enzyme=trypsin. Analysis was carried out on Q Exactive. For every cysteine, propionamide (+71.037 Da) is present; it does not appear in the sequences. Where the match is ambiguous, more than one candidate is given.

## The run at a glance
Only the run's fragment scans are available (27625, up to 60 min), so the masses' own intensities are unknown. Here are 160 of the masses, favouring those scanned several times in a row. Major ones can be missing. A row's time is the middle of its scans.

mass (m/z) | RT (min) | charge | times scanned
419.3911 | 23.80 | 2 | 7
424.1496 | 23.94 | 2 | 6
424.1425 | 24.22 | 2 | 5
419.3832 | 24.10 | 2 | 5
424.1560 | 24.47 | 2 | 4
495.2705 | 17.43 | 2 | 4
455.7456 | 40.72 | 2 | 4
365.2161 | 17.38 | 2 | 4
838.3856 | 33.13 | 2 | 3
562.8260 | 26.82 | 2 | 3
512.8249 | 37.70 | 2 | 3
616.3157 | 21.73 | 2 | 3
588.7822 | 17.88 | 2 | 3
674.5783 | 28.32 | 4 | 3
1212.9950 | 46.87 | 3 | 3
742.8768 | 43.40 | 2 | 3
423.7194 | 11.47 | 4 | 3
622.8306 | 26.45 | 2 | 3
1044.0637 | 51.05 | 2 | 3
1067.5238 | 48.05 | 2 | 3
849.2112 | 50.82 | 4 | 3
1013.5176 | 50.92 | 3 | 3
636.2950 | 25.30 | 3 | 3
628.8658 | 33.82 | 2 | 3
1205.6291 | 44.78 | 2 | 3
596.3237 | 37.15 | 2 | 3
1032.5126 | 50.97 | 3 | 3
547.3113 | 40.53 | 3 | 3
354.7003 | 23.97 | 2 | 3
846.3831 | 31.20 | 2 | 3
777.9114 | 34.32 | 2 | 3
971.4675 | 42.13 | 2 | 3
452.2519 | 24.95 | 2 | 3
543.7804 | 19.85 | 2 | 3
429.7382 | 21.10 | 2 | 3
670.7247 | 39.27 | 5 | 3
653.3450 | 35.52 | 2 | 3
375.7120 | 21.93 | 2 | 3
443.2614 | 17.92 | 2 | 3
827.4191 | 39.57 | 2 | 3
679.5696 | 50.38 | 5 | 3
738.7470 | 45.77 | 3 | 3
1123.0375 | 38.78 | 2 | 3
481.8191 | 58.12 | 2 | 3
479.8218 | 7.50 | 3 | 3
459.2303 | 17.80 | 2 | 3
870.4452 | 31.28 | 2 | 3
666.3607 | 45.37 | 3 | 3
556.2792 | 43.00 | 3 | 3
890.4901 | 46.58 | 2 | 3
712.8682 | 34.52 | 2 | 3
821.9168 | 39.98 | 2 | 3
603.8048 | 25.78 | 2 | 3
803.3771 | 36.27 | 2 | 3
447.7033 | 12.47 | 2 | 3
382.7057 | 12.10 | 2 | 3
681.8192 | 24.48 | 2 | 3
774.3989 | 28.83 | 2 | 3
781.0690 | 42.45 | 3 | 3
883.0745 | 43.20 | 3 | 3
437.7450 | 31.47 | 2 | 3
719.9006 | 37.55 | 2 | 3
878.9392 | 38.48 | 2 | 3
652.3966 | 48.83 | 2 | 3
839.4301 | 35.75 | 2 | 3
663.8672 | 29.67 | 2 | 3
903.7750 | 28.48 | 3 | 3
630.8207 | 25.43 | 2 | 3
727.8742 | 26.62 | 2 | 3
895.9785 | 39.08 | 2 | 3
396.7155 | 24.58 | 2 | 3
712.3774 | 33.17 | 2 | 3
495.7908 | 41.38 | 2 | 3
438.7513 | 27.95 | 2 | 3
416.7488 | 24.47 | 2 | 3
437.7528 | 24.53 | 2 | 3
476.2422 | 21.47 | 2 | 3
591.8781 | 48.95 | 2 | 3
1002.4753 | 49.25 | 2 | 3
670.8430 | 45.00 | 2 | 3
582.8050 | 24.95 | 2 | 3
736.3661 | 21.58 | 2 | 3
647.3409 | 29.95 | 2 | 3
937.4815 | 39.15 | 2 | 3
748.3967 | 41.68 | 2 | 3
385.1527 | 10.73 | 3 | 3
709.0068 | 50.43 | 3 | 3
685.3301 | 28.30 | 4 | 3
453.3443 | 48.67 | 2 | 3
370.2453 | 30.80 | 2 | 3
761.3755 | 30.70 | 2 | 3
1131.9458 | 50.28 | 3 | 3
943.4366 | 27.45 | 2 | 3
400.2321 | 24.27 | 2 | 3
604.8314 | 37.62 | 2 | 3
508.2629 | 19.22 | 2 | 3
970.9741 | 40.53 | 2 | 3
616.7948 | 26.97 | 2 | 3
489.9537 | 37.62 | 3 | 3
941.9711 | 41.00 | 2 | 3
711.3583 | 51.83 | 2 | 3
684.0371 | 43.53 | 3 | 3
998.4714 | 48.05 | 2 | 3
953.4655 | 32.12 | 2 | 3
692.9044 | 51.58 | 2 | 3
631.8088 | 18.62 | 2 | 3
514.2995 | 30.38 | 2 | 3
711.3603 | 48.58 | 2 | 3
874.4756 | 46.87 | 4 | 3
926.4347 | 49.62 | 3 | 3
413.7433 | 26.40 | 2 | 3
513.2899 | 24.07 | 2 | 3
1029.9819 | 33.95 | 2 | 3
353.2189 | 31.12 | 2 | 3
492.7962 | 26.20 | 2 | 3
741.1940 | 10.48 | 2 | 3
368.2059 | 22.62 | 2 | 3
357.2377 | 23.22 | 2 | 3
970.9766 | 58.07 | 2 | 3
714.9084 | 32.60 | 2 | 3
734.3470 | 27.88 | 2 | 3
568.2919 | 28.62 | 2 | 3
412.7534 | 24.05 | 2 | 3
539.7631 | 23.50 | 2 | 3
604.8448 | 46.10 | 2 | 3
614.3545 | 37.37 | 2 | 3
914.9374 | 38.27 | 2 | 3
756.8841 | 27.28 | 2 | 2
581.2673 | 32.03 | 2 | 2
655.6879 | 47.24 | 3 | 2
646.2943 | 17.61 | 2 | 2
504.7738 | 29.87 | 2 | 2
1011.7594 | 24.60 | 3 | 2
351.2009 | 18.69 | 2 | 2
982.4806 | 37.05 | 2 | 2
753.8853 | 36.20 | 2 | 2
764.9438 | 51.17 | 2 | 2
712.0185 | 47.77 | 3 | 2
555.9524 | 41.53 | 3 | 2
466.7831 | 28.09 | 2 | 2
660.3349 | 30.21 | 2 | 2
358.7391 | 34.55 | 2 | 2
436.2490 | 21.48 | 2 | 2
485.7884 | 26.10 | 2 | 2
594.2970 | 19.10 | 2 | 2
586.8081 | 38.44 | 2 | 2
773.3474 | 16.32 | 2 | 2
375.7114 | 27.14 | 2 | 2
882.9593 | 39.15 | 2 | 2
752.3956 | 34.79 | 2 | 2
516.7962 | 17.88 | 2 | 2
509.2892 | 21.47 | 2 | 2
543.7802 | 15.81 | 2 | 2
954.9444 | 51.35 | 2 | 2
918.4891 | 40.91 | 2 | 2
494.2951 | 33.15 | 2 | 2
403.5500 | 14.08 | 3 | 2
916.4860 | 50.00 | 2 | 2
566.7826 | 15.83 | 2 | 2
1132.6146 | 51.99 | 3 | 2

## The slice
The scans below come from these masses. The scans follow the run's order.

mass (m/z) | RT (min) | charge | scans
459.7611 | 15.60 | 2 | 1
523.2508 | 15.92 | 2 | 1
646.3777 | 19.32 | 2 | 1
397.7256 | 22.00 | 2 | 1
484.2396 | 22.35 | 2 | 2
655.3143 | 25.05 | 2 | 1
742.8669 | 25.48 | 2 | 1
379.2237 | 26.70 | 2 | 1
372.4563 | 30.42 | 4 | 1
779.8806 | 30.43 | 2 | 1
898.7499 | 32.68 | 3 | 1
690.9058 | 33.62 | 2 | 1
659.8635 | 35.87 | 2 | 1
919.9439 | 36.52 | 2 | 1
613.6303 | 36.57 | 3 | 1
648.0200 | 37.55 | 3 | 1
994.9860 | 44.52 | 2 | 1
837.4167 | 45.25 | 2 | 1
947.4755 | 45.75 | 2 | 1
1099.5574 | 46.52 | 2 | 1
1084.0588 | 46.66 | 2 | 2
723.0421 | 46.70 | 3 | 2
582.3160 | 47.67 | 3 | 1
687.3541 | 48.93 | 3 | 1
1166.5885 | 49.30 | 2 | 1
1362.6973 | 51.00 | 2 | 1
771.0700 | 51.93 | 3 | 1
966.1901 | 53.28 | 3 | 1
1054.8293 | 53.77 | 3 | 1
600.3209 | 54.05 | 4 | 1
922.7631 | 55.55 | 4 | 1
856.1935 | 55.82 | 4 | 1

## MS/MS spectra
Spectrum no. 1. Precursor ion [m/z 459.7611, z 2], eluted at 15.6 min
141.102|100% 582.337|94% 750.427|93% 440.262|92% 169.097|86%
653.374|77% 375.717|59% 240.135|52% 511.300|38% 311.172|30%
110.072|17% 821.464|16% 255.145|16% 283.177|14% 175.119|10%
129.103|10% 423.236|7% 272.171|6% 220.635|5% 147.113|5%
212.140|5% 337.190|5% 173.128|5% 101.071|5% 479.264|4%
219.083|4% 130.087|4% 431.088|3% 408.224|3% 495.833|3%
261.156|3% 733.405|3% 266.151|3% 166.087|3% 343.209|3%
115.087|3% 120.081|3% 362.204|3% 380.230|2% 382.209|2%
Fragment ions: y1 = 175.119; y2 = 272.171; y3 = 343.209; y4 = 440.262; y5 = 511.300; y6 = 582.337; y7 = 653.374; y8 = 750.427; y8++ = 375.717; y9 = 821.464; b2 = 169.097; b3 = 266.151; b4 = 337.190; b5 = 408.224; b6 = 479.264; y2-NH3 = 255.145; y4-NH3 = 423.236; y8-NH3 = 733.405; a2 = 141.102; a5 = 380.230; int APA = 240.135; int APAA = 311.172
Top hit: PAPAAAPAPR
Chance of being right: 0.99
Other contenders: nothing close

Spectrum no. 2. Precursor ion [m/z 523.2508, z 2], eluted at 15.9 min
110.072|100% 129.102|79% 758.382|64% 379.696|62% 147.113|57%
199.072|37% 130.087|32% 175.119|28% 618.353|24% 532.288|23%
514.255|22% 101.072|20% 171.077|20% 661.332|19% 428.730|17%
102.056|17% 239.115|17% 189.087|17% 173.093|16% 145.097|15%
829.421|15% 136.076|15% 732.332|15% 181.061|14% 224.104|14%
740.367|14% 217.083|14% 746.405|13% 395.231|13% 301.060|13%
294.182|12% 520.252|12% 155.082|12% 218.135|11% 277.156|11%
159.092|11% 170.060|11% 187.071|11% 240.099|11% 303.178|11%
Fragment ions: y1 = 147.113; y2 = 294.182; y3 = 395.231; y4 = 532.288; y5 = 661.332; y6 = 758.382; y6++ = 379.696; y7 = 829.421; b2 = 217.083; y1-H2O = 129.102; y1-NH3 = 130.087; y2-NH3 = 277.156; y6-H2O = 740.367; b2-H2O = 199.072; a1 = 102.056; a2 = 189.087; int HT = 239.115; immonium H = 110.072
Top hit: ESAPEHTFK
Chance of being right: 0.99
Other contenders: nothing close

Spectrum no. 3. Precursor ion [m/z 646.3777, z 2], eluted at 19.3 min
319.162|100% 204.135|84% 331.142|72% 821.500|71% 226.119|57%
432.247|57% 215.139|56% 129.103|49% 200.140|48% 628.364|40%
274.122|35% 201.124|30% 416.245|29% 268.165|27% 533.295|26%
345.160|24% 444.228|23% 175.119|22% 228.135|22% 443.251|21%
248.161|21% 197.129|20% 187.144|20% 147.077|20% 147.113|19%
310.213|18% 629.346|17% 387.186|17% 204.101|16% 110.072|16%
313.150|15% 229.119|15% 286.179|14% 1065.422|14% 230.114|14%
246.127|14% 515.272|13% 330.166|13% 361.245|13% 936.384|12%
Fragment ions: y1 = 175.119; y7 = 821.500; b2 = 229.119; a2 = 201.124; immonium H = 110.072
Top hit: DLNKPVIVHTR
Chance of being right: 0.90
Other contenders: nothing close

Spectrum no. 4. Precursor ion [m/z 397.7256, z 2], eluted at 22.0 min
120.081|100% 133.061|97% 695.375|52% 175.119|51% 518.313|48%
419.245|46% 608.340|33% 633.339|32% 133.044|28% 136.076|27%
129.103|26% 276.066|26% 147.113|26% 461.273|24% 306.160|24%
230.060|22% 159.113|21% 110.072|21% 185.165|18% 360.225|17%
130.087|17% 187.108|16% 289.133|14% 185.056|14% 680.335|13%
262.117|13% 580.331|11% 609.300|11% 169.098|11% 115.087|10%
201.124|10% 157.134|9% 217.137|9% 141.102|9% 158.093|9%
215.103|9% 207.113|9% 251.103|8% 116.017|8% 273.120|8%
Fragment ions: y1 = 147.113; y4 = 360.225; y5 = 461.273; y6 = 608.340; y7 = 695.375; b2 = 187.108; y1-H2O = 129.103; y1-NH3 = 130.087; b2-H2O = 169.098; a2 = 159.113; immonium F = 120.081
Top hit: VSFTGGVK
Chance of being right: 0.99
Other contenders: nothing close

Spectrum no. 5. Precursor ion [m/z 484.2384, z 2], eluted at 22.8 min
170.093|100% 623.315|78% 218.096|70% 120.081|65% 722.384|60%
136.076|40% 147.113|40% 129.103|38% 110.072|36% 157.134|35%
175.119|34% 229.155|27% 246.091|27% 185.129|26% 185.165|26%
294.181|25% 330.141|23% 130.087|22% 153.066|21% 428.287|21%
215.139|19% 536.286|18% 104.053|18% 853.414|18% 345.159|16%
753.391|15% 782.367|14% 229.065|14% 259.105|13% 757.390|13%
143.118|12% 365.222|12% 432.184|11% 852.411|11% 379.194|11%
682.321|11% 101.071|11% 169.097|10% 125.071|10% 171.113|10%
Fragment ions: y1 = 147.113; y2 = 294.181; y3 = 365.222; y5 = 536.286; y6 = 623.315; y7 = 722.384; b2 = 246.091; b3 = 345.159; y1-H2O = 129.103; y1-NH3 = 130.087; b2-NH3 = 229.065; a2 = 218.096; int SGN = 259.105; int SGNA = 330.141; immonium M = 104.053; immonium F = 120.081
Top hit: NMVSGNAFK
Chance of being right: 0.99
Other contenders: nothing close

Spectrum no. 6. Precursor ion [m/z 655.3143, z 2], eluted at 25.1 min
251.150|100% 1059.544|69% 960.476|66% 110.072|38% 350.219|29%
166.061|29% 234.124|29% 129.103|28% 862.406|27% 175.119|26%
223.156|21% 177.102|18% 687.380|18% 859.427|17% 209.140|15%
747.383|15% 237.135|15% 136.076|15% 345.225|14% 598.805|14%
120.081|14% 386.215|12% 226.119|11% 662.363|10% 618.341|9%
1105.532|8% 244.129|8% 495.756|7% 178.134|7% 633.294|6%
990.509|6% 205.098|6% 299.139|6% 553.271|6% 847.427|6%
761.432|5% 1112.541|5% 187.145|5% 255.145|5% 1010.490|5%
Fragment ions: y1 = 175.119; y5 = 618.341; y6 = 747.383; y7 = 862.406; y8 = 990.509; y8++ = 495.756; y9 = 1105.532; y9++ = 553.271; b2 = 205.098; a2 = 177.102; immonium F = 120.081
Top hit: GFDKDEMQAIR
Chance of being right: 0.99
Other contenders: nothing close

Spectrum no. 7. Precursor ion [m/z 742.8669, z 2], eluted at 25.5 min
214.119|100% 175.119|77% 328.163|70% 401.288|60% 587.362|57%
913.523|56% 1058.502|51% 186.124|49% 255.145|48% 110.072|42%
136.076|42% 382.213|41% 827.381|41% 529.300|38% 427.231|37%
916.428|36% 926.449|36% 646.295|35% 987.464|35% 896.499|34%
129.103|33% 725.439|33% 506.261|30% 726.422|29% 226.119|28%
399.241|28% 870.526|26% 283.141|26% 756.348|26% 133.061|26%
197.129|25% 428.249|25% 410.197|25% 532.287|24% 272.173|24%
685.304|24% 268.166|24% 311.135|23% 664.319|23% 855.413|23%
Fragment ions: y1 = 133.061; y5 = 646.295; y9 = 916.428; y10 = 987.464; y11 = 1058.502; b3 = 214.119; b4 = 328.163; b5 = 427.231; b4-NH3 = 311.135; a3 = 186.124; immonium H = 110.072; immonium Y = 136.076
Top hit: GGVNVAAGAAAHNYVN
Chance of being right: 0.90
Other contenders: nothing close

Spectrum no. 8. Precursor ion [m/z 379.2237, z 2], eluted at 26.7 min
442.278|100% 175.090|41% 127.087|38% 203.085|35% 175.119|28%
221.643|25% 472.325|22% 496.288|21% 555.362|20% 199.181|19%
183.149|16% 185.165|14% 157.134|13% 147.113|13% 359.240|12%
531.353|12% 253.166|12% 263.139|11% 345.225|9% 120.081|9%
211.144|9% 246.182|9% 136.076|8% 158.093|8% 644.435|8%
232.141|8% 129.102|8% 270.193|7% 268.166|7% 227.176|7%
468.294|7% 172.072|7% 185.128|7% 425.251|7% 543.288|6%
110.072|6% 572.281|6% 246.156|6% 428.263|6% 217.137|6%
Fragment ions: y1 = 175.119; y2 = 232.141; y3 = 345.225; y4 = 442.278; y4++ = 221.643; y5 = 555.362; b2 = 203.085; y1-NH3 = 158.093; y4-NH3 = 425.251; a2 = 175.090; int IP-CO = 183.149; int IP = 211.144; int PIG = 268.166
Top hit: AMIPIGR
Chance of being right: 0.99
Other contenders: nothing close

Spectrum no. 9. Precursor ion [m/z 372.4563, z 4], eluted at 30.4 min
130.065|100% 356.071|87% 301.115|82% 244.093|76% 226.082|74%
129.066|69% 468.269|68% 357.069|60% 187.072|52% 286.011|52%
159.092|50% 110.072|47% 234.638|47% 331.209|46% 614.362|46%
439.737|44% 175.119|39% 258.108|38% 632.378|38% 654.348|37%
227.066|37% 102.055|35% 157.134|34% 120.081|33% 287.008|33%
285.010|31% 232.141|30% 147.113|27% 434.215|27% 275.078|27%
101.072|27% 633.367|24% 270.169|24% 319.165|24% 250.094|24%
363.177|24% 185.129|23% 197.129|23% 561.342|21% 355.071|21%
Fragment ions: y1 = 175.119; y2 = 232.141; y3 = 331.209; y4 = 468.269; y4++ = 234.638; y5 = 654.348; y5-NH3++ = 319.165; y7-NH3++ = 439.737; immonium Q = 101.072; immonium H = 110.072; immonium W = 159.092
Top hit: NGHIAVQLWHVGR
Chance of being right: 0.90
Other contenders: nothing close

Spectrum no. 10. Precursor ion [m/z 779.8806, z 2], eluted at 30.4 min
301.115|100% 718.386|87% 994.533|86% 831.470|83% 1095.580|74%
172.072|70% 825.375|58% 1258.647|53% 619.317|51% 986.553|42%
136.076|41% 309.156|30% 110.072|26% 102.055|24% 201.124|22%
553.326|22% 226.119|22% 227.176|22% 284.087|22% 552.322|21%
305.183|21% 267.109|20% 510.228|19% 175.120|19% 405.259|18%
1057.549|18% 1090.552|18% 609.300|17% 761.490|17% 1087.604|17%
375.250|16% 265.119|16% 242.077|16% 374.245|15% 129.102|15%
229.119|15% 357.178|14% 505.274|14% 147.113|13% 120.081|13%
Fragment ions: y1 = 175.120; y5 = 505.274; y6 = 619.317; y7 = 718.386; y8 = 831.470; y9 = 994.533; y10 = 1095.580; y11 = 1258.647; b2 = 172.072; b3 = 301.115; b3-NH3 = 284.087; int YT = 265.119; immonium E = 102.055; immonium Y = 136.076
Top hit: NGEYTYIVNTTAGR
Chance of being right: 0.99
Other contenders: nothing close
Probable co-eluting peptide: HESGVVTDPQTVTPATTLQEVK (3+, m/z 779.74): y1 = 147.113; b2 = 267.109; b5 = 510.228; b6 = 609.300; b8 = 825.375; y9 = 986.553; y10 = 1087.604

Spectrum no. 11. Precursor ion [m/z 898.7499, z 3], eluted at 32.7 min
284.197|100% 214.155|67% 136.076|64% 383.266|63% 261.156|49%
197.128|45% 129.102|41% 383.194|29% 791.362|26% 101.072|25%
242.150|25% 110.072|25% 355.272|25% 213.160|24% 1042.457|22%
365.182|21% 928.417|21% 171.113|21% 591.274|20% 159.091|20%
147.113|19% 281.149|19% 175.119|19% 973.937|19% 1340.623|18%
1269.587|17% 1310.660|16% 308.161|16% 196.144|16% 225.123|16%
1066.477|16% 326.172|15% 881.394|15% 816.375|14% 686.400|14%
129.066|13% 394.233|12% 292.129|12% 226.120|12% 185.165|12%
Fragment ions: y1 = 147.113; y2 = 261.156; y5 = 591.274; y7 = 791.362; y8 = 928.417; y9 = 1042.457; y11 = 1269.587; y12 = 1340.623; y14++ = 816.375; y16++ = 973.937; y18++ = 1066.477; b2 = 242.150; y1-H2O = 129.102; b2-NH3 = 225.123; b3-NH3 = 326.172; b4-NH3 = 383.194; a1 = 101.072; a2 = 214.155; int YQ = 292.129; immonium H = 110.072; immonium Y = 136.076; immonium W = 159.091
Top hit: QLTGYGQWEYQANLNHAESQDNK
Chance of being right: 0.99
Other contenders: nothing close

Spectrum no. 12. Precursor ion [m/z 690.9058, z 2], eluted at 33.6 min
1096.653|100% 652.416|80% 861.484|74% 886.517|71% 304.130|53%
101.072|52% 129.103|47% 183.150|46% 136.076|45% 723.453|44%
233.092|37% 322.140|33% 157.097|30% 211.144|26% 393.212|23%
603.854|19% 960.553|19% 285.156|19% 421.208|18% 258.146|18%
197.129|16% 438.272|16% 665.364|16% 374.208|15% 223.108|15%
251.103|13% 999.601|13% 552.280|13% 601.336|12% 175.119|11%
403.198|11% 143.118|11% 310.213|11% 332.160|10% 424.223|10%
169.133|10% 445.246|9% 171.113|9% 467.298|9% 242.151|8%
Fragment ions: y1 = 175.119; y6 = 652.416; y7 = 723.453; y8 = 886.517; y9 = 999.601; y10 = 1096.653; b2 = 157.097; b3 = 285.156; y4-NH3 = 467.298; a2 = 129.103; int PI-CO = 183.150; int PI = 211.144; int PIV = 310.213; int YAP = 332.160; int PIY = 374.208; int YAPA = 403.198; int VQPI = 438.272; int PIYA = 445.246; immonium Q = 101.072; immonium Y = 136.076
Top hit: GVQPIYAPAPIVR
Chance of being right: 0.99
Other contenders: nothing close

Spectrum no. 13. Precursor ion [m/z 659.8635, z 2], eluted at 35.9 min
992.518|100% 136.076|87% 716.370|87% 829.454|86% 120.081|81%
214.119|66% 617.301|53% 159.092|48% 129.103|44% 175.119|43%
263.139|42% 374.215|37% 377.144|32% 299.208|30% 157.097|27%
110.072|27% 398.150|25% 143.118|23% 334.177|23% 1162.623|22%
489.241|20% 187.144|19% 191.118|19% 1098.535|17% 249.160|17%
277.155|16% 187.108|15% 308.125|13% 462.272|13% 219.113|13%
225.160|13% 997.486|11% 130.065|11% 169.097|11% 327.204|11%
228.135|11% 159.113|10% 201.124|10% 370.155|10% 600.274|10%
Fragment ions: y1 = 175.119; y3 = 374.215; y4 = 489.241; y5 = 617.301; y6 = 716.370; y7 = 829.454; y8 = 992.518; y10 = 1162.623; b2 = 157.097; b3 = 214.119; b4 = 327.204; y5-NH3 = 600.274; a2 = 129.103; a4 = 299.208; int VQ = 228.135; int LY-CO = 249.160; int LY = 277.155; int GLY = 334.177; immonium Y = 136.076
Top hit: GVGLYLVQDAQR
Chance of being right: 0.99
Other contenders: nothing close

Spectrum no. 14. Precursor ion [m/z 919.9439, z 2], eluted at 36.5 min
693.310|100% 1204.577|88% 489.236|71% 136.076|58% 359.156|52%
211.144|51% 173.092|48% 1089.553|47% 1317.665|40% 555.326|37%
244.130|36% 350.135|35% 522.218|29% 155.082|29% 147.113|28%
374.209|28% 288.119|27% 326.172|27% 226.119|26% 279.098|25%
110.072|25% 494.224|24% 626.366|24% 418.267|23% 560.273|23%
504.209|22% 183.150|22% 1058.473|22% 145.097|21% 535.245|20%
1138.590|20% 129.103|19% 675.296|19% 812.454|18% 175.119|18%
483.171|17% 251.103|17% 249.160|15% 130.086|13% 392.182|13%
Fragment ions: y1 = 147.113; y4 = 418.267; y5 = 555.326; y6 = 626.366; y10 = 1089.553; y11 = 1204.577; y12 = 1317.665; b2 = 173.092; b3 = 244.130; b4 = 359.156; b5 = 522.218; y1-H2O = 129.103; y1-NH3 = 130.086; b2-H2O = 155.082; b3-H2O = 226.119; b5-H2O = 504.209; a2 = 145.097; a5 = 494.224; int DY-CO = 251.103; int DY = 279.098; int TAD = 288.119; int ADY = 350.135; int DYI = 392.182; immonium H = 110.072; immonium Y = 136.076
Top hit: ATADYIDGGYWAHSAIK
Chance of being right: 0.99
Other contenders: nothing close

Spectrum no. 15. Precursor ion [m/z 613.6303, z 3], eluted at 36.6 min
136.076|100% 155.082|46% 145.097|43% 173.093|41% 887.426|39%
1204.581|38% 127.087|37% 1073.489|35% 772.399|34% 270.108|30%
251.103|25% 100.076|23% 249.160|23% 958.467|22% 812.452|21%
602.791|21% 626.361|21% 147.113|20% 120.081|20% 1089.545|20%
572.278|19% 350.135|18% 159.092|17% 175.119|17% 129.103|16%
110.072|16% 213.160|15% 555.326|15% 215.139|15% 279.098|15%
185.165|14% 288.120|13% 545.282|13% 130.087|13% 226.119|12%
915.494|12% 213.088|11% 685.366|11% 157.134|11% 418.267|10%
The same neutral mass as scan 14, in a different charge state and at about the same time. The peaks in common include that scan's b2, y1, y4, y5, y6, y10 and y11.
Fragment ions: y1 = 147.113; y4 = 418.267; y5 = 555.326; y6 = 626.361; y7 = 812.452; y10 = 1089.545; y10++ = 545.282; y11 = 1204.581; y11++ = 602.791; b2 = 173.093; y1-H2O = 129.103; y1-NH3 = 130.087; y8-NH3 = 958.467; b2-H2O = 155.082; b3-H2O = 226.119; a2 = 145.097; int DY-CO = 251.103; int TAD-H2O = 270.108; int DY = 279.098; int TAD = 288.120; int ADY = 350.135; immonium H = 110.072; immonium Y = 136.076; immonium W = 159.092
Top hit: ATADYIDGGYWAHSAIK
Chance of being right: 0.99
Other contenders: nothing close

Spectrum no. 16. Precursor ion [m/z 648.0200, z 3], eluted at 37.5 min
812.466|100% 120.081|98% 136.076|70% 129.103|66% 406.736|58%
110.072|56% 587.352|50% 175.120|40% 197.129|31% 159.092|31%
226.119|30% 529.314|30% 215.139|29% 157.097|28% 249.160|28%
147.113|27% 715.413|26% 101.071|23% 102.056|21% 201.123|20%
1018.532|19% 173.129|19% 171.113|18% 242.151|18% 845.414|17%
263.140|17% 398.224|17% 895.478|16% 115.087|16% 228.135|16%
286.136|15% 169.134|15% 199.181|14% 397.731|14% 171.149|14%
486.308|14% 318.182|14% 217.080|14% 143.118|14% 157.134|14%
Fragment ions: y1 = 175.120; y4 = 486.308; y5 = 587.352; y6 = 715.413; y7 = 812.466; y7++ = 406.736; b2 = 171.113; b3 = 318.182; b8 = 845.414; y7-H2O++ = 397.731; y7-NH3++ = 398.224; a2 = 143.118; int IT-H2O = 197.129; int IT = 215.139; int PQ = 226.119; immonium Q = 101.071; immonium E = 102.056; immonium F = 120.081
Top hit: LGFVNQGEITAPQTTPIR
Chance of being right: 0.90
Other contenders: nothing close

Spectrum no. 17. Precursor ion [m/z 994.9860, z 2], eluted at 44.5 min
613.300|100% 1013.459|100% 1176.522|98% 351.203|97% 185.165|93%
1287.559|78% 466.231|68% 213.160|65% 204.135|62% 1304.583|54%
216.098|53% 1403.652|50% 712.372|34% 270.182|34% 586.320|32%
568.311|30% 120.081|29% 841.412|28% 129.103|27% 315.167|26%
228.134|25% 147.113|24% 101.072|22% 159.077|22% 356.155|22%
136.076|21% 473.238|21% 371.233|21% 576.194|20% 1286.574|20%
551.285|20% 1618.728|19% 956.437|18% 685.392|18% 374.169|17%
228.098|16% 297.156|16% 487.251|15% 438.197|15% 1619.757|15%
Fragment ions: y1 = 147.113; y2 = 204.135; y3 = 351.203; y4 = 466.231; y5 = 613.300; y6 = 712.372; y7 = 841.412; y8 = 956.437; y9 = 1013.459; y10 = 1176.522; y11 = 1304.583; y12 = 1403.652; y14 = 1618.728; b2 = 213.160; b3 = 270.182; b4 = 371.233; b6 = 586.320; b7 = 685.392; y1-H2O = 129.103; y11-H2O = 1286.574; y11-NH3 = 1287.559; b6-H2O = 568.311; a2 = 185.165; int GT = 159.077; int SQ = 216.098; int QV = 228.134; int SQV-H2O = 297.156; int SQV = 315.167; int GTSQ = 374.169; immonium Q = 101.072; immonium F = 120.081; immonium Y = 136.076
Top hit: VLGTSQVQYGDEVFDFGK
Chance of being right: 0.99
Other contenders: nothing close

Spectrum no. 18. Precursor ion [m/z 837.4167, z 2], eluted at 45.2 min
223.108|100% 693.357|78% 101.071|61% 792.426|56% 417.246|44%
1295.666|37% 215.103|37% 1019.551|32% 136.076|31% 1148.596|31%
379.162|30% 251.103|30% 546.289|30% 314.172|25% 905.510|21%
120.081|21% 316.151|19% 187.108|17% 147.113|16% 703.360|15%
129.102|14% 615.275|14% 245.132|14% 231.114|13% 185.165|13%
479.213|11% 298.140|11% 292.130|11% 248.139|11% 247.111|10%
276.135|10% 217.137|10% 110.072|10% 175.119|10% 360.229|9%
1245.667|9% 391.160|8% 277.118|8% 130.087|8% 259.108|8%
Fragment ions: y1 = 147.113; y5 = 417.246; y6 = 546.289; y7 = 693.357; y8 = 792.426; y9 = 905.510; y10 = 1019.551; y11 = 1148.596; y12 = 1295.666; b2 = 251.103; b3 = 379.162; y1-H2O = 129.102; y1-NH3 = 130.087; y13-H2O++ = 703.360; a2 = 223.108; int QF-CO = 248.139; int FE-H2O = 259.108; int QF = 276.135; int FE = 277.118; int YQ = 292.130; int LVF = 360.229; int FEN = 391.160; immonium Q = 101.071; immonium F = 120.081; immonium Y = 136.076
Top hit: SYQFENLVFEGGGVK
Chance of being right: 0.99
Other contenders: nothing close

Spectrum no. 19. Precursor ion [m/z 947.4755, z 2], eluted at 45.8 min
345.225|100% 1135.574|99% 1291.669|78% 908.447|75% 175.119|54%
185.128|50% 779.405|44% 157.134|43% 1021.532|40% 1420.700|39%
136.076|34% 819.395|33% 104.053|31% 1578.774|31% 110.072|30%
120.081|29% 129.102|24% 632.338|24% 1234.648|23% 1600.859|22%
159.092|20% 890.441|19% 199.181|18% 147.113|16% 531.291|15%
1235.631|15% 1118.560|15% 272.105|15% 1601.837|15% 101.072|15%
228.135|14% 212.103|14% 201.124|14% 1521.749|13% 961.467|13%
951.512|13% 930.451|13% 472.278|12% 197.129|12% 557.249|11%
Fragment ions: y1 = 175.119; y3 = 345.225; y5 = 531.291; y6 = 632.338; y7 = 779.405; y8 = 908.447; y9 = 1021.532; y10 = 1135.574; y11 = 1234.648; y12 = 1291.669; y13 = 1420.700; y14 = 1521.749; y15 = 1578.774; b2 = 185.128; y8-H2O = 890.441; y10-NH3 = 1118.560; a2 = 157.134; int NI = 228.135; immonium M = 104.053; immonium F = 120.081
Top hit: ALMGTEGVNIEFTADGIR
Chance of being right: 0.99
Other contenders: nothing close

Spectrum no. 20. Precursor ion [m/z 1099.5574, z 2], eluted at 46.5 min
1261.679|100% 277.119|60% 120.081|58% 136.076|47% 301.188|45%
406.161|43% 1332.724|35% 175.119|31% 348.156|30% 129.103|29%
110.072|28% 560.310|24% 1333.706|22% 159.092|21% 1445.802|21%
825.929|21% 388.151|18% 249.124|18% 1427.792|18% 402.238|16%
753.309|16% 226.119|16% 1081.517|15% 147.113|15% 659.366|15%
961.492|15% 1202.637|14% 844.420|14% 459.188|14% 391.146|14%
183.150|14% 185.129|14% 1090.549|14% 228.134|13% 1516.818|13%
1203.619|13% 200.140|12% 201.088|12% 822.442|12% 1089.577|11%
Fragment ions: y1 = 147.113; y3 = 301.188; y4 = 402.238; y6 = 560.310; y7 = 659.366; y8 = 822.442; y12 = 1261.679; y13 = 1332.724; y14 = 1445.802; y15 = 1516.818; y18++ = 961.492; b2 = 277.119; b3 = 406.161; b6 = 753.309; y1-H2O = 129.103; y14-H2O = 1427.792; b3-H2O = 388.151; a2 = 249.124; parent-H2O++ = 1090.549; int AL = 185.129; int EA = 201.088; int PQ = 226.119; int FEA = 348.156; immonium F = 120.081; immonium Y = 136.076
Top hit: FEEFEALAPQTIYVSATPGK
Chance of being right: 0.99
Other contenders: nothing close

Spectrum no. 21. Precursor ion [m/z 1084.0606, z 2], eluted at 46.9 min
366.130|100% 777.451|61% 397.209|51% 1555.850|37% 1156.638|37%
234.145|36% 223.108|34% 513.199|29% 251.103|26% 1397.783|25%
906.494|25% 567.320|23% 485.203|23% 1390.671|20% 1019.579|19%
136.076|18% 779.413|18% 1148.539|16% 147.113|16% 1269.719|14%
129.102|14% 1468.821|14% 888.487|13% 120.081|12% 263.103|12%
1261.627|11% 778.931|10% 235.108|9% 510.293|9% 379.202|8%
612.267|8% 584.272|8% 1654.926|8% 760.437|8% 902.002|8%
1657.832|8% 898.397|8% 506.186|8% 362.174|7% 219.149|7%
Fragment ions: y1 = 147.113; y2 = 234.145; y3 = 397.209; y4 = 510.293; y5 = 567.320; y7 = 777.451; y8 = 906.494; y9 = 1019.579; y10 = 1156.638; y11 = 1269.719; y13 = 1397.783; y14 = 1468.821; y15 = 1555.850; y16 = 1654.926; b2 = 251.103; b3 = 366.130; b4 = 513.199; b5 = 612.267; b9 = 898.397; b11 = 1148.539; b12 = 1261.627; b13 = 1390.671; b16 = 1657.832; y1-H2O = 129.102; y3-H2O = 379.202; y8-H2O = 888.487; a2 = 223.108; a4 = 485.203; a5 = 584.272; int DF-CO = 235.108; int DF = 263.103; int DFV = 362.174; immonium F = 120.081; immonium Y = 136.076
Top hit: SYDFVSAGAIHIEPIGIYSK
Chance of being right: 0.99
Other contenders: nothing close

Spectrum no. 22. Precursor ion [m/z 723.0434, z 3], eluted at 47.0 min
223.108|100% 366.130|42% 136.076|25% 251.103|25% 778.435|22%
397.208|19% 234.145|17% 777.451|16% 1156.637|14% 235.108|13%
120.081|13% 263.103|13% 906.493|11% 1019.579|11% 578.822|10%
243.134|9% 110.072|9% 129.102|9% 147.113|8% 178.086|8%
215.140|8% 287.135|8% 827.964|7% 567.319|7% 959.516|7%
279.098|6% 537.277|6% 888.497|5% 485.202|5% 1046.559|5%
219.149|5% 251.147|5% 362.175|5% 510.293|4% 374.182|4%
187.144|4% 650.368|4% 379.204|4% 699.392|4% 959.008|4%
The same neutral mass as scan 21, in a different charge state and at about the same time. Shared peaks include scan 21's y2, y3, y4, y5, y7, y8, y9 and y10.
Fragment ions: y1 = 147.113; y2 = 234.145; y3 = 397.208; y4 = 510.293; y5 = 567.319; y7 = 777.451; y8 = 906.493; y9 = 1019.579; y10 = 1156.637; y10++ = 578.822; y13++ = 699.392; y15++ = 778.435; y16++ = 827.964; y18++ = 959.008; b2 = 251.103; b3 = 366.130; y1-H2O = 129.102; a2 = 223.108; int IE-CO = 215.140; int DF-CO = 235.108; int IE = 243.134; int DF = 263.103; int YD = 279.098; int SAGA = 287.135; immonium H = 110.072; immonium F = 120.081; immonium Y = 136.076; y18++ iso1 = 959.516
Top hit: SYDFVSAGAIHIEPIGIYSK
Chance of being right: 0.99
Other contenders: nothing close

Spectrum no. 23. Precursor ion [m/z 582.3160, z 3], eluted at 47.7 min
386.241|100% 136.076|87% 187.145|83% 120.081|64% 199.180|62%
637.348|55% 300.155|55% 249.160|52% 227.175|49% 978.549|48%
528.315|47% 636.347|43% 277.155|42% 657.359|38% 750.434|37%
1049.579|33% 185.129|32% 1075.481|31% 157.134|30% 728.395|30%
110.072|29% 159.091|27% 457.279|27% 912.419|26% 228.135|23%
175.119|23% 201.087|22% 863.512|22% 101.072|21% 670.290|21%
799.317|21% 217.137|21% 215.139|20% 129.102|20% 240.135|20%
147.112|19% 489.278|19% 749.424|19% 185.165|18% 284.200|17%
Fragment ions: y1 = 147.112; y4 = 386.241; y5 = 457.279; y6 = 528.315; y7 = 657.359; y8 = 728.395; b2 = 227.175; y1-H2O = 129.102; a2 = 199.180; int AAP = 240.135; immonium F = 120.081
Top hit: LIMIFEAAGAAEAAPAAK
Chance of being right: 0.90
Other contenders: nothing close

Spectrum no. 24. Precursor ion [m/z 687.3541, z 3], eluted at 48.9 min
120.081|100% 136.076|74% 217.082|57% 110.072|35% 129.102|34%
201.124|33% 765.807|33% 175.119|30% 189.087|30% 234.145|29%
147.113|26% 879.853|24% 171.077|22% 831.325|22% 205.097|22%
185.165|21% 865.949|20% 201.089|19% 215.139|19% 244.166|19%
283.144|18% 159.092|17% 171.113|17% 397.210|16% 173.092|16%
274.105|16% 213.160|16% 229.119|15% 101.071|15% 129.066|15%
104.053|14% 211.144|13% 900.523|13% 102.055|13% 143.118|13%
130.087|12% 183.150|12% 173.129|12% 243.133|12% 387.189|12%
Fragment ions: y1 = 147.113; y2 = 234.145; y3 = 397.210; y15++ = 865.949; b2 = 217.082; y1-H2O = 129.102; y1-NH3 = 130.087; a2 = 189.087; int SAD = 274.105; int DLSA = 387.189; immonium E = 102.055; immonium H = 110.072; immonium Y = 136.076
Top hit: TDLSADINEHLIVELYSK
Chance of being right: 0.90
Other contenders: nothing close

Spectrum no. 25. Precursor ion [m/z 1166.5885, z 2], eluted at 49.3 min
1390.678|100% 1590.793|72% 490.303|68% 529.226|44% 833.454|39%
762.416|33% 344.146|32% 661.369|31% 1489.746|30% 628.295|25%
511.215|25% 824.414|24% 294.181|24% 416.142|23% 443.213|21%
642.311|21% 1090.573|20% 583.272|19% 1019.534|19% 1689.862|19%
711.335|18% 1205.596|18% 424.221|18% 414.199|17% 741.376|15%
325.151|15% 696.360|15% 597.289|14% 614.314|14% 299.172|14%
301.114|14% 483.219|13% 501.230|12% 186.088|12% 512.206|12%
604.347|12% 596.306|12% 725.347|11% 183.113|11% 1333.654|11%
Fragment ions: y2 = 294.181; y4 = 490.303; y5 = 604.347; y6 = 661.369; y7 = 762.416; y8 = 833.454; y9 = 1019.534; y10 = 1090.573; y11 = 1205.596; y12 = 1333.654; y13 = 1390.678; y14 = 1489.746; y15 = 1590.793; y16 = 1689.862; b3 = 299.172; b4 = 414.199; b5 = 529.226; b6 = 642.311; b7 = 741.376; b5-H2O = 511.215; b8-H2O = 824.414; a5 = 501.230; a6 = 614.314; int GQ = 186.088; int GQD = 301.114; int DDL = 344.146; int GQDD = 416.142; int DDLV = 443.213
Top hit: IGQDDLVTVGQDAWATGNPVFK isolated at M+1
Chance of being right: 0.99
Other contenders: nothing close

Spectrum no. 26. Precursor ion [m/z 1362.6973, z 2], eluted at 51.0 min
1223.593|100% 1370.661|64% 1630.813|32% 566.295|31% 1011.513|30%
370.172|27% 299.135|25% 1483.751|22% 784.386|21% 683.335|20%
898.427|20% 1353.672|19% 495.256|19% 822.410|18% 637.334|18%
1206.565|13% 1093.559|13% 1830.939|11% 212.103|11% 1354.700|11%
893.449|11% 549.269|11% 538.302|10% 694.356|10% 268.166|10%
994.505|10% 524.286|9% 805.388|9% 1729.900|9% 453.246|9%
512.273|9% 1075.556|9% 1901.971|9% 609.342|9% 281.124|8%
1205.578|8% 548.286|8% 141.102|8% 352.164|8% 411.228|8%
Fragment ions: y3 = 411.228; y4 = 512.273; y6 = 683.335; y7 = 784.386; y8 = 898.427; y9 = 1011.513; y11 = 1223.593; y12 = 1370.661; y13 = 1483.751; y14 = 1630.813; y15 = 1729.900; y16 = 1830.939; y17 = 1901.971; b4 = 370.172; b6 = 566.295; b7 = 637.334; b8 = 694.356; b9 = 822.410; b10 = 893.449; b11 = 994.505; b12 = 1093.559; y11-H2O = 1205.578; y11-NH3 = 1206.565; b4-H2O = 352.164; b6-H2O = 548.286; b6-NH3 = 549.269; b9-NH3 = 805.388; b12-H2O = 1075.556; a2 = 141.102; a6 = 538.302; parent-NH3++ = 1353.672; int PN = 212.103; int PVA = 268.166; int PNS-H2O = 281.124; int PNS = 299.135; int PVAGQ = 453.246; int PNSPV = 495.256; int PVAGQA = 524.286
Top hit: APNSPVAGQATVFIFPDLNTGNTTYK isolated at M+1
Chance of being right: 0.99
Other contenders: nothing close

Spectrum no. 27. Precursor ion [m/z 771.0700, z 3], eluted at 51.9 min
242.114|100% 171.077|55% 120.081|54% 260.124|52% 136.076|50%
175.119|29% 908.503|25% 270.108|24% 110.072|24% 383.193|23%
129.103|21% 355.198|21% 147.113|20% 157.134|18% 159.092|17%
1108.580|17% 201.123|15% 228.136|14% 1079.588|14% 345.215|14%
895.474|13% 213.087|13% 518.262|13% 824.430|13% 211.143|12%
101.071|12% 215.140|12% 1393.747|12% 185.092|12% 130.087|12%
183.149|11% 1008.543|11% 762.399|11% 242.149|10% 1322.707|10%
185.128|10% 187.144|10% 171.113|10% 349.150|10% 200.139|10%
Fragment ions: y1 = 147.113; y7 = 908.503; y9 = 1108.580; y11 = 1322.707; y12 = 1393.747; b3 = 260.124; y1-H2O = 129.103; y1-NH3 = 130.087; b2-H2O = 171.077; b3-H2O = 242.114; b4-H2O = 355.198; int AI-CO = 157.134; int GL = 171.113; int IP-CO = 183.149; int PD-CO = 185.092; int AI = 185.128; int TL-CO = 187.144; int IP = 211.143; int PD = 213.087; int TL = 215.140; int PDG = 270.108; int IPDG = 383.193; immonium H = 110.072; immonium Y = 136.076; immonium W = 159.092
Top hit: STAIPDGLYATLAEPHWLEVK
Chance of being right: 0.90
Other contenders: nothing close

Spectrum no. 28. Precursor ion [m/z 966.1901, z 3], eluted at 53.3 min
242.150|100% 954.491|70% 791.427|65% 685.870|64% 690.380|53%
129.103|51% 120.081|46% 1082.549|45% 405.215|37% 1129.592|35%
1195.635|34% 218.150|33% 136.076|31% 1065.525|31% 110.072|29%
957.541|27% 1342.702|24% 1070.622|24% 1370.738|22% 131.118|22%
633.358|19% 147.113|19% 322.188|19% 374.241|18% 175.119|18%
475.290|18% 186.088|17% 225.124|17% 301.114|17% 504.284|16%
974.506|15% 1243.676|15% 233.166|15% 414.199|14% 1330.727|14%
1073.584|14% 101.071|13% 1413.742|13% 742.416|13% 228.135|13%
Fragment ions: y1 = 147.113; y2 = 218.150; y4 = 374.241; y5 = 475.290; y7 = 633.358; y8 = 690.380; y9 = 791.427; y10 = 954.491; y11 = 1082.549; y12 = 1195.635; y13 = 1342.702; y14 = 1413.742; b2 = 242.150; b3 = 405.215; b4 = 504.284; b8 = 957.541; b9 = 1070.622; b12 = 1370.738; b12++ = 685.870; b13++ = 742.416; y1-H2O = 129.103; y11-NH3 = 1065.525; b2-NH3 = 225.124; int NA = 186.088; int IN = 228.135; int NAD = 301.114; int INAD = 414.199; immonium Q = 101.071; immonium F = 120.081; immonium Y = 136.076
Top hit: LQYVKPDIINADLAFLQYTGGTTGVAK
Chance of being right: 0.99
Other contenders: nothing close

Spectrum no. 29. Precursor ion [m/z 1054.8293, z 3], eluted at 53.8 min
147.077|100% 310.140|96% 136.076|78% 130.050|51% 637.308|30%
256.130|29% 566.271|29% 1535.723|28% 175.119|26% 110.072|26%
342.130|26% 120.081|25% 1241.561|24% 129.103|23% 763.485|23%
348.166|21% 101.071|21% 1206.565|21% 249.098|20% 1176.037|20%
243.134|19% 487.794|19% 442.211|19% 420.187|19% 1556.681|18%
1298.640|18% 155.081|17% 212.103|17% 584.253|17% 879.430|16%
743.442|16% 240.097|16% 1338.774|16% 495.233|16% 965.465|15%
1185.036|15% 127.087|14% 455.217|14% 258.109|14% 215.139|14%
Fragment ions: y1 = 147.077; y2 = 310.140; b2 = 155.081; b3 = 256.130; b14 = 1556.681; b21++ = 1185.036; y1-NH3 = 130.050; y3-H2O = 420.187; b21-H2O++ = 1176.037; a2 = 127.087; int TL = 215.139; int EQ-H2O = 240.097; int IE = 243.134; int EQ = 258.109; int PED = 342.130; int PEDI = 455.217; int PEDIE = 584.253; immonium Q = 101.071; immonium H = 110.072; immonium Y = 136.076
Top hit: GPTMMIDEDTHSQLKPEDIETLLEQYQ isolated at M+1
Chance of being right: 0.90
Other contenders: nothing close

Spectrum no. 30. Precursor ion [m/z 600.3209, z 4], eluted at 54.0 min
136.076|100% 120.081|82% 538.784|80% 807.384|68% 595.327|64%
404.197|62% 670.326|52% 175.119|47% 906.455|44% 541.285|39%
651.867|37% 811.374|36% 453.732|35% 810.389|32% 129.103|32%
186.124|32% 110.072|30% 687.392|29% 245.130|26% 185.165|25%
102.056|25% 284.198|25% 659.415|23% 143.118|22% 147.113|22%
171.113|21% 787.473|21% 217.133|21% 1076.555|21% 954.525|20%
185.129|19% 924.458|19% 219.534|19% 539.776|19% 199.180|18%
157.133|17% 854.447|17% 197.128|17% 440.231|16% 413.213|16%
Fragment ions: y1 = 175.119; y4 = 440.231; y5 = 541.285; y6 = 670.326; y7 = 807.384; y7++ = 404.197; y8 = 906.455; y8++ = 453.732; y10 = 1076.555; y10++ = 538.784; y11++ = 595.327; y12++ = 651.867; y13++ = 687.392; b6 = 811.374; b7 = 924.458; int LG-CO = 143.118; int AL-CO = 157.133; int LG = 171.113; int AL = 185.129; int LLG = 284.198; immonium E = 102.056; immonium H = 110.072; immonium F = 120.081; immonium Y = 136.076
Top hit: YNEKEFLTALLGIVHETGHAR
Chance of being right: 0.99
Other contenders: nothing close

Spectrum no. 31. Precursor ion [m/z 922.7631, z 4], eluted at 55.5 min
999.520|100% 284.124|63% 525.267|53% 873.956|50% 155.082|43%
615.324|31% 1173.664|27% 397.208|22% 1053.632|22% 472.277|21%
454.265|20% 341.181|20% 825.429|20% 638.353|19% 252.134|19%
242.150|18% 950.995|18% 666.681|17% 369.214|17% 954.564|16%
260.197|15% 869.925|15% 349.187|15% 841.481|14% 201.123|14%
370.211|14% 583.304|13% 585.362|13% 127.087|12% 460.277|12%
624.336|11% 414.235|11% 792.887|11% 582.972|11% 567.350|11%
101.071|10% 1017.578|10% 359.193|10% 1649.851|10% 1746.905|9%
Fragment ions: y2 = 260.197; y4 = 460.277; y16 = 1649.851; y16++ = 825.429; y17 = 1746.905; y17++ = 873.956; y17+++ = 582.972; y18+++ = 615.324; y19++ = 950.995; y20++ = 999.520; y20+++ = 666.681; b2 = 201.123; b4 = 359.193; b5 = 472.277; b6 = 585.362; b8 = 841.481; b9 = 954.564; b10 = 1053.632; b4-H2O = 341.181; b5-H2O = 454.265; b6-H2O = 567.350; int PG-CO = 127.087; int PG = 155.082; int IQ = 242.150; int PGP = 252.134; int PAD = 284.124; int PGPP = 349.187; int IQQ = 370.211; int PADI = 397.208; int PADIQ = 525.267; int PADIQL = 638.353; immonium Q = 101.071; y17+++ iso1 = 583.304
Top hit: SLSALIQQIVPADIQLPGPPPVGDAATEHQALAELK
Chance of being right: 0.90
Other contenders: nothing close

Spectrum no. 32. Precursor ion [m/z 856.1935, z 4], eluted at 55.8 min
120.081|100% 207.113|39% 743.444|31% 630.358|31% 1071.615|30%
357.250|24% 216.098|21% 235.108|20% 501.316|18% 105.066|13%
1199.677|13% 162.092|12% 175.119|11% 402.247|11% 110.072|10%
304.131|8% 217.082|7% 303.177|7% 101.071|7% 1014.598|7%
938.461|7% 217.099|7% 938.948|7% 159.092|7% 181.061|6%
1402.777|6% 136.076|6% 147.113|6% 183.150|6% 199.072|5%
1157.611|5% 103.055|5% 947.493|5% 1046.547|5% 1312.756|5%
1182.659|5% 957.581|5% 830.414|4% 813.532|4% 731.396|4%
Fragment ions: y1 = 175.119; y2 = 303.177; y3 = 402.247; y4 = 501.316; y5 = 630.358; y6 = 743.444; y8 = 957.581; y9 = 1014.598; y10 = 1071.615; y11 = 1199.677; y12 = 1312.756; b2 = 235.108; y11-NH3 = 1182.659; b2-H2O = 217.099; b3-H2O = 304.131; a2 = 207.113; int SE-H2O = 199.072; int GGT = 216.098; int SE = 217.082; immonium Q = 101.071; immonium H = 110.072; immonium F = 120.081; immonium W = 159.092
Top hit: FSSETDTEVIAHLVHWEQLQGGTLLEVVQR
Chance of being right: 0.90
Other contenders: nothing close

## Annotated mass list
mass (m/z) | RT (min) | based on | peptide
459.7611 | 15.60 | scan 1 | PAPAAAPAPR
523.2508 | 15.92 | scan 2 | ESAPEHTFK
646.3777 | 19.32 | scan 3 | DLNKPVIVHTR
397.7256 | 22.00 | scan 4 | VSFTGGVK
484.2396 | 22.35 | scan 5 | NMVSGNAFK
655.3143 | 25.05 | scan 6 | GFDKDEMQAIR
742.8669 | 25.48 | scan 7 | GGVNVAAGAAAHNYVN
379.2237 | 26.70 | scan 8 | AMIPIGR
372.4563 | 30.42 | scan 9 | NGHIAVQLWHVGR
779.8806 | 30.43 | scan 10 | NGEYTYIVNTTAGR
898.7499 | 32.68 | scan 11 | QLTGYGQWEYQANLNHAESQDNK
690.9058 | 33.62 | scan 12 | GVQPIYAPAPIVR
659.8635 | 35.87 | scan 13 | GVGLYLVQDAQR
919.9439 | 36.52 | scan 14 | ATADYIDGGYWAHSAIK
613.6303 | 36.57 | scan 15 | ATADYIDGGYWAHSAIK
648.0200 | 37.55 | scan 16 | LGFVNQGEITAPQTTPIR
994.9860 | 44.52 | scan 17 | VLGTSQVQYGDEVFDFGK
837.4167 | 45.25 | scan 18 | SYQFENLVFEGGGVK
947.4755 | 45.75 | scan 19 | ALMGTEGVNIEFTADGIR
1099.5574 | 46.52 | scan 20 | FEEFEALAPQTIYVSATPGK
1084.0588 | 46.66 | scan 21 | SYDFVSAGAIHIEPIGIYSK
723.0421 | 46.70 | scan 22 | SYDFVSAGAIHIEPIGIYSK
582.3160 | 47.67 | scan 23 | LIMIFEAAGAAEAAPAAK
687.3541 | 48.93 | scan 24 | TDLSADINEHLIVELYSK
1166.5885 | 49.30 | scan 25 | IGQDDLVTVGQDAWATGNPVFK isolated at M+1
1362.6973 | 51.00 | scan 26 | APNSPVAGQATVFIFPDLNTGNTTYK isolated at M+1
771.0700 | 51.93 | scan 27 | STAIPDGLYATLAEPHWLEVK
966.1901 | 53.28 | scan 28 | LQYVKPDIINADLAFLQYTGGTTGVAK
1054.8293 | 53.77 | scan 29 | GPTMMIDEDTHSQLKPEDIETLLEQYQ isolated at M+1
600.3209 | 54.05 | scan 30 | YNEKEFLTALLGIVHETGHAR
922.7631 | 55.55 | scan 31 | SLSALIQQIVPADIQLPGPPPVGDAATEHQALAELK
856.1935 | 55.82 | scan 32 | FSSETDTEVIAHLVHWEQLQGGTLLEVVQR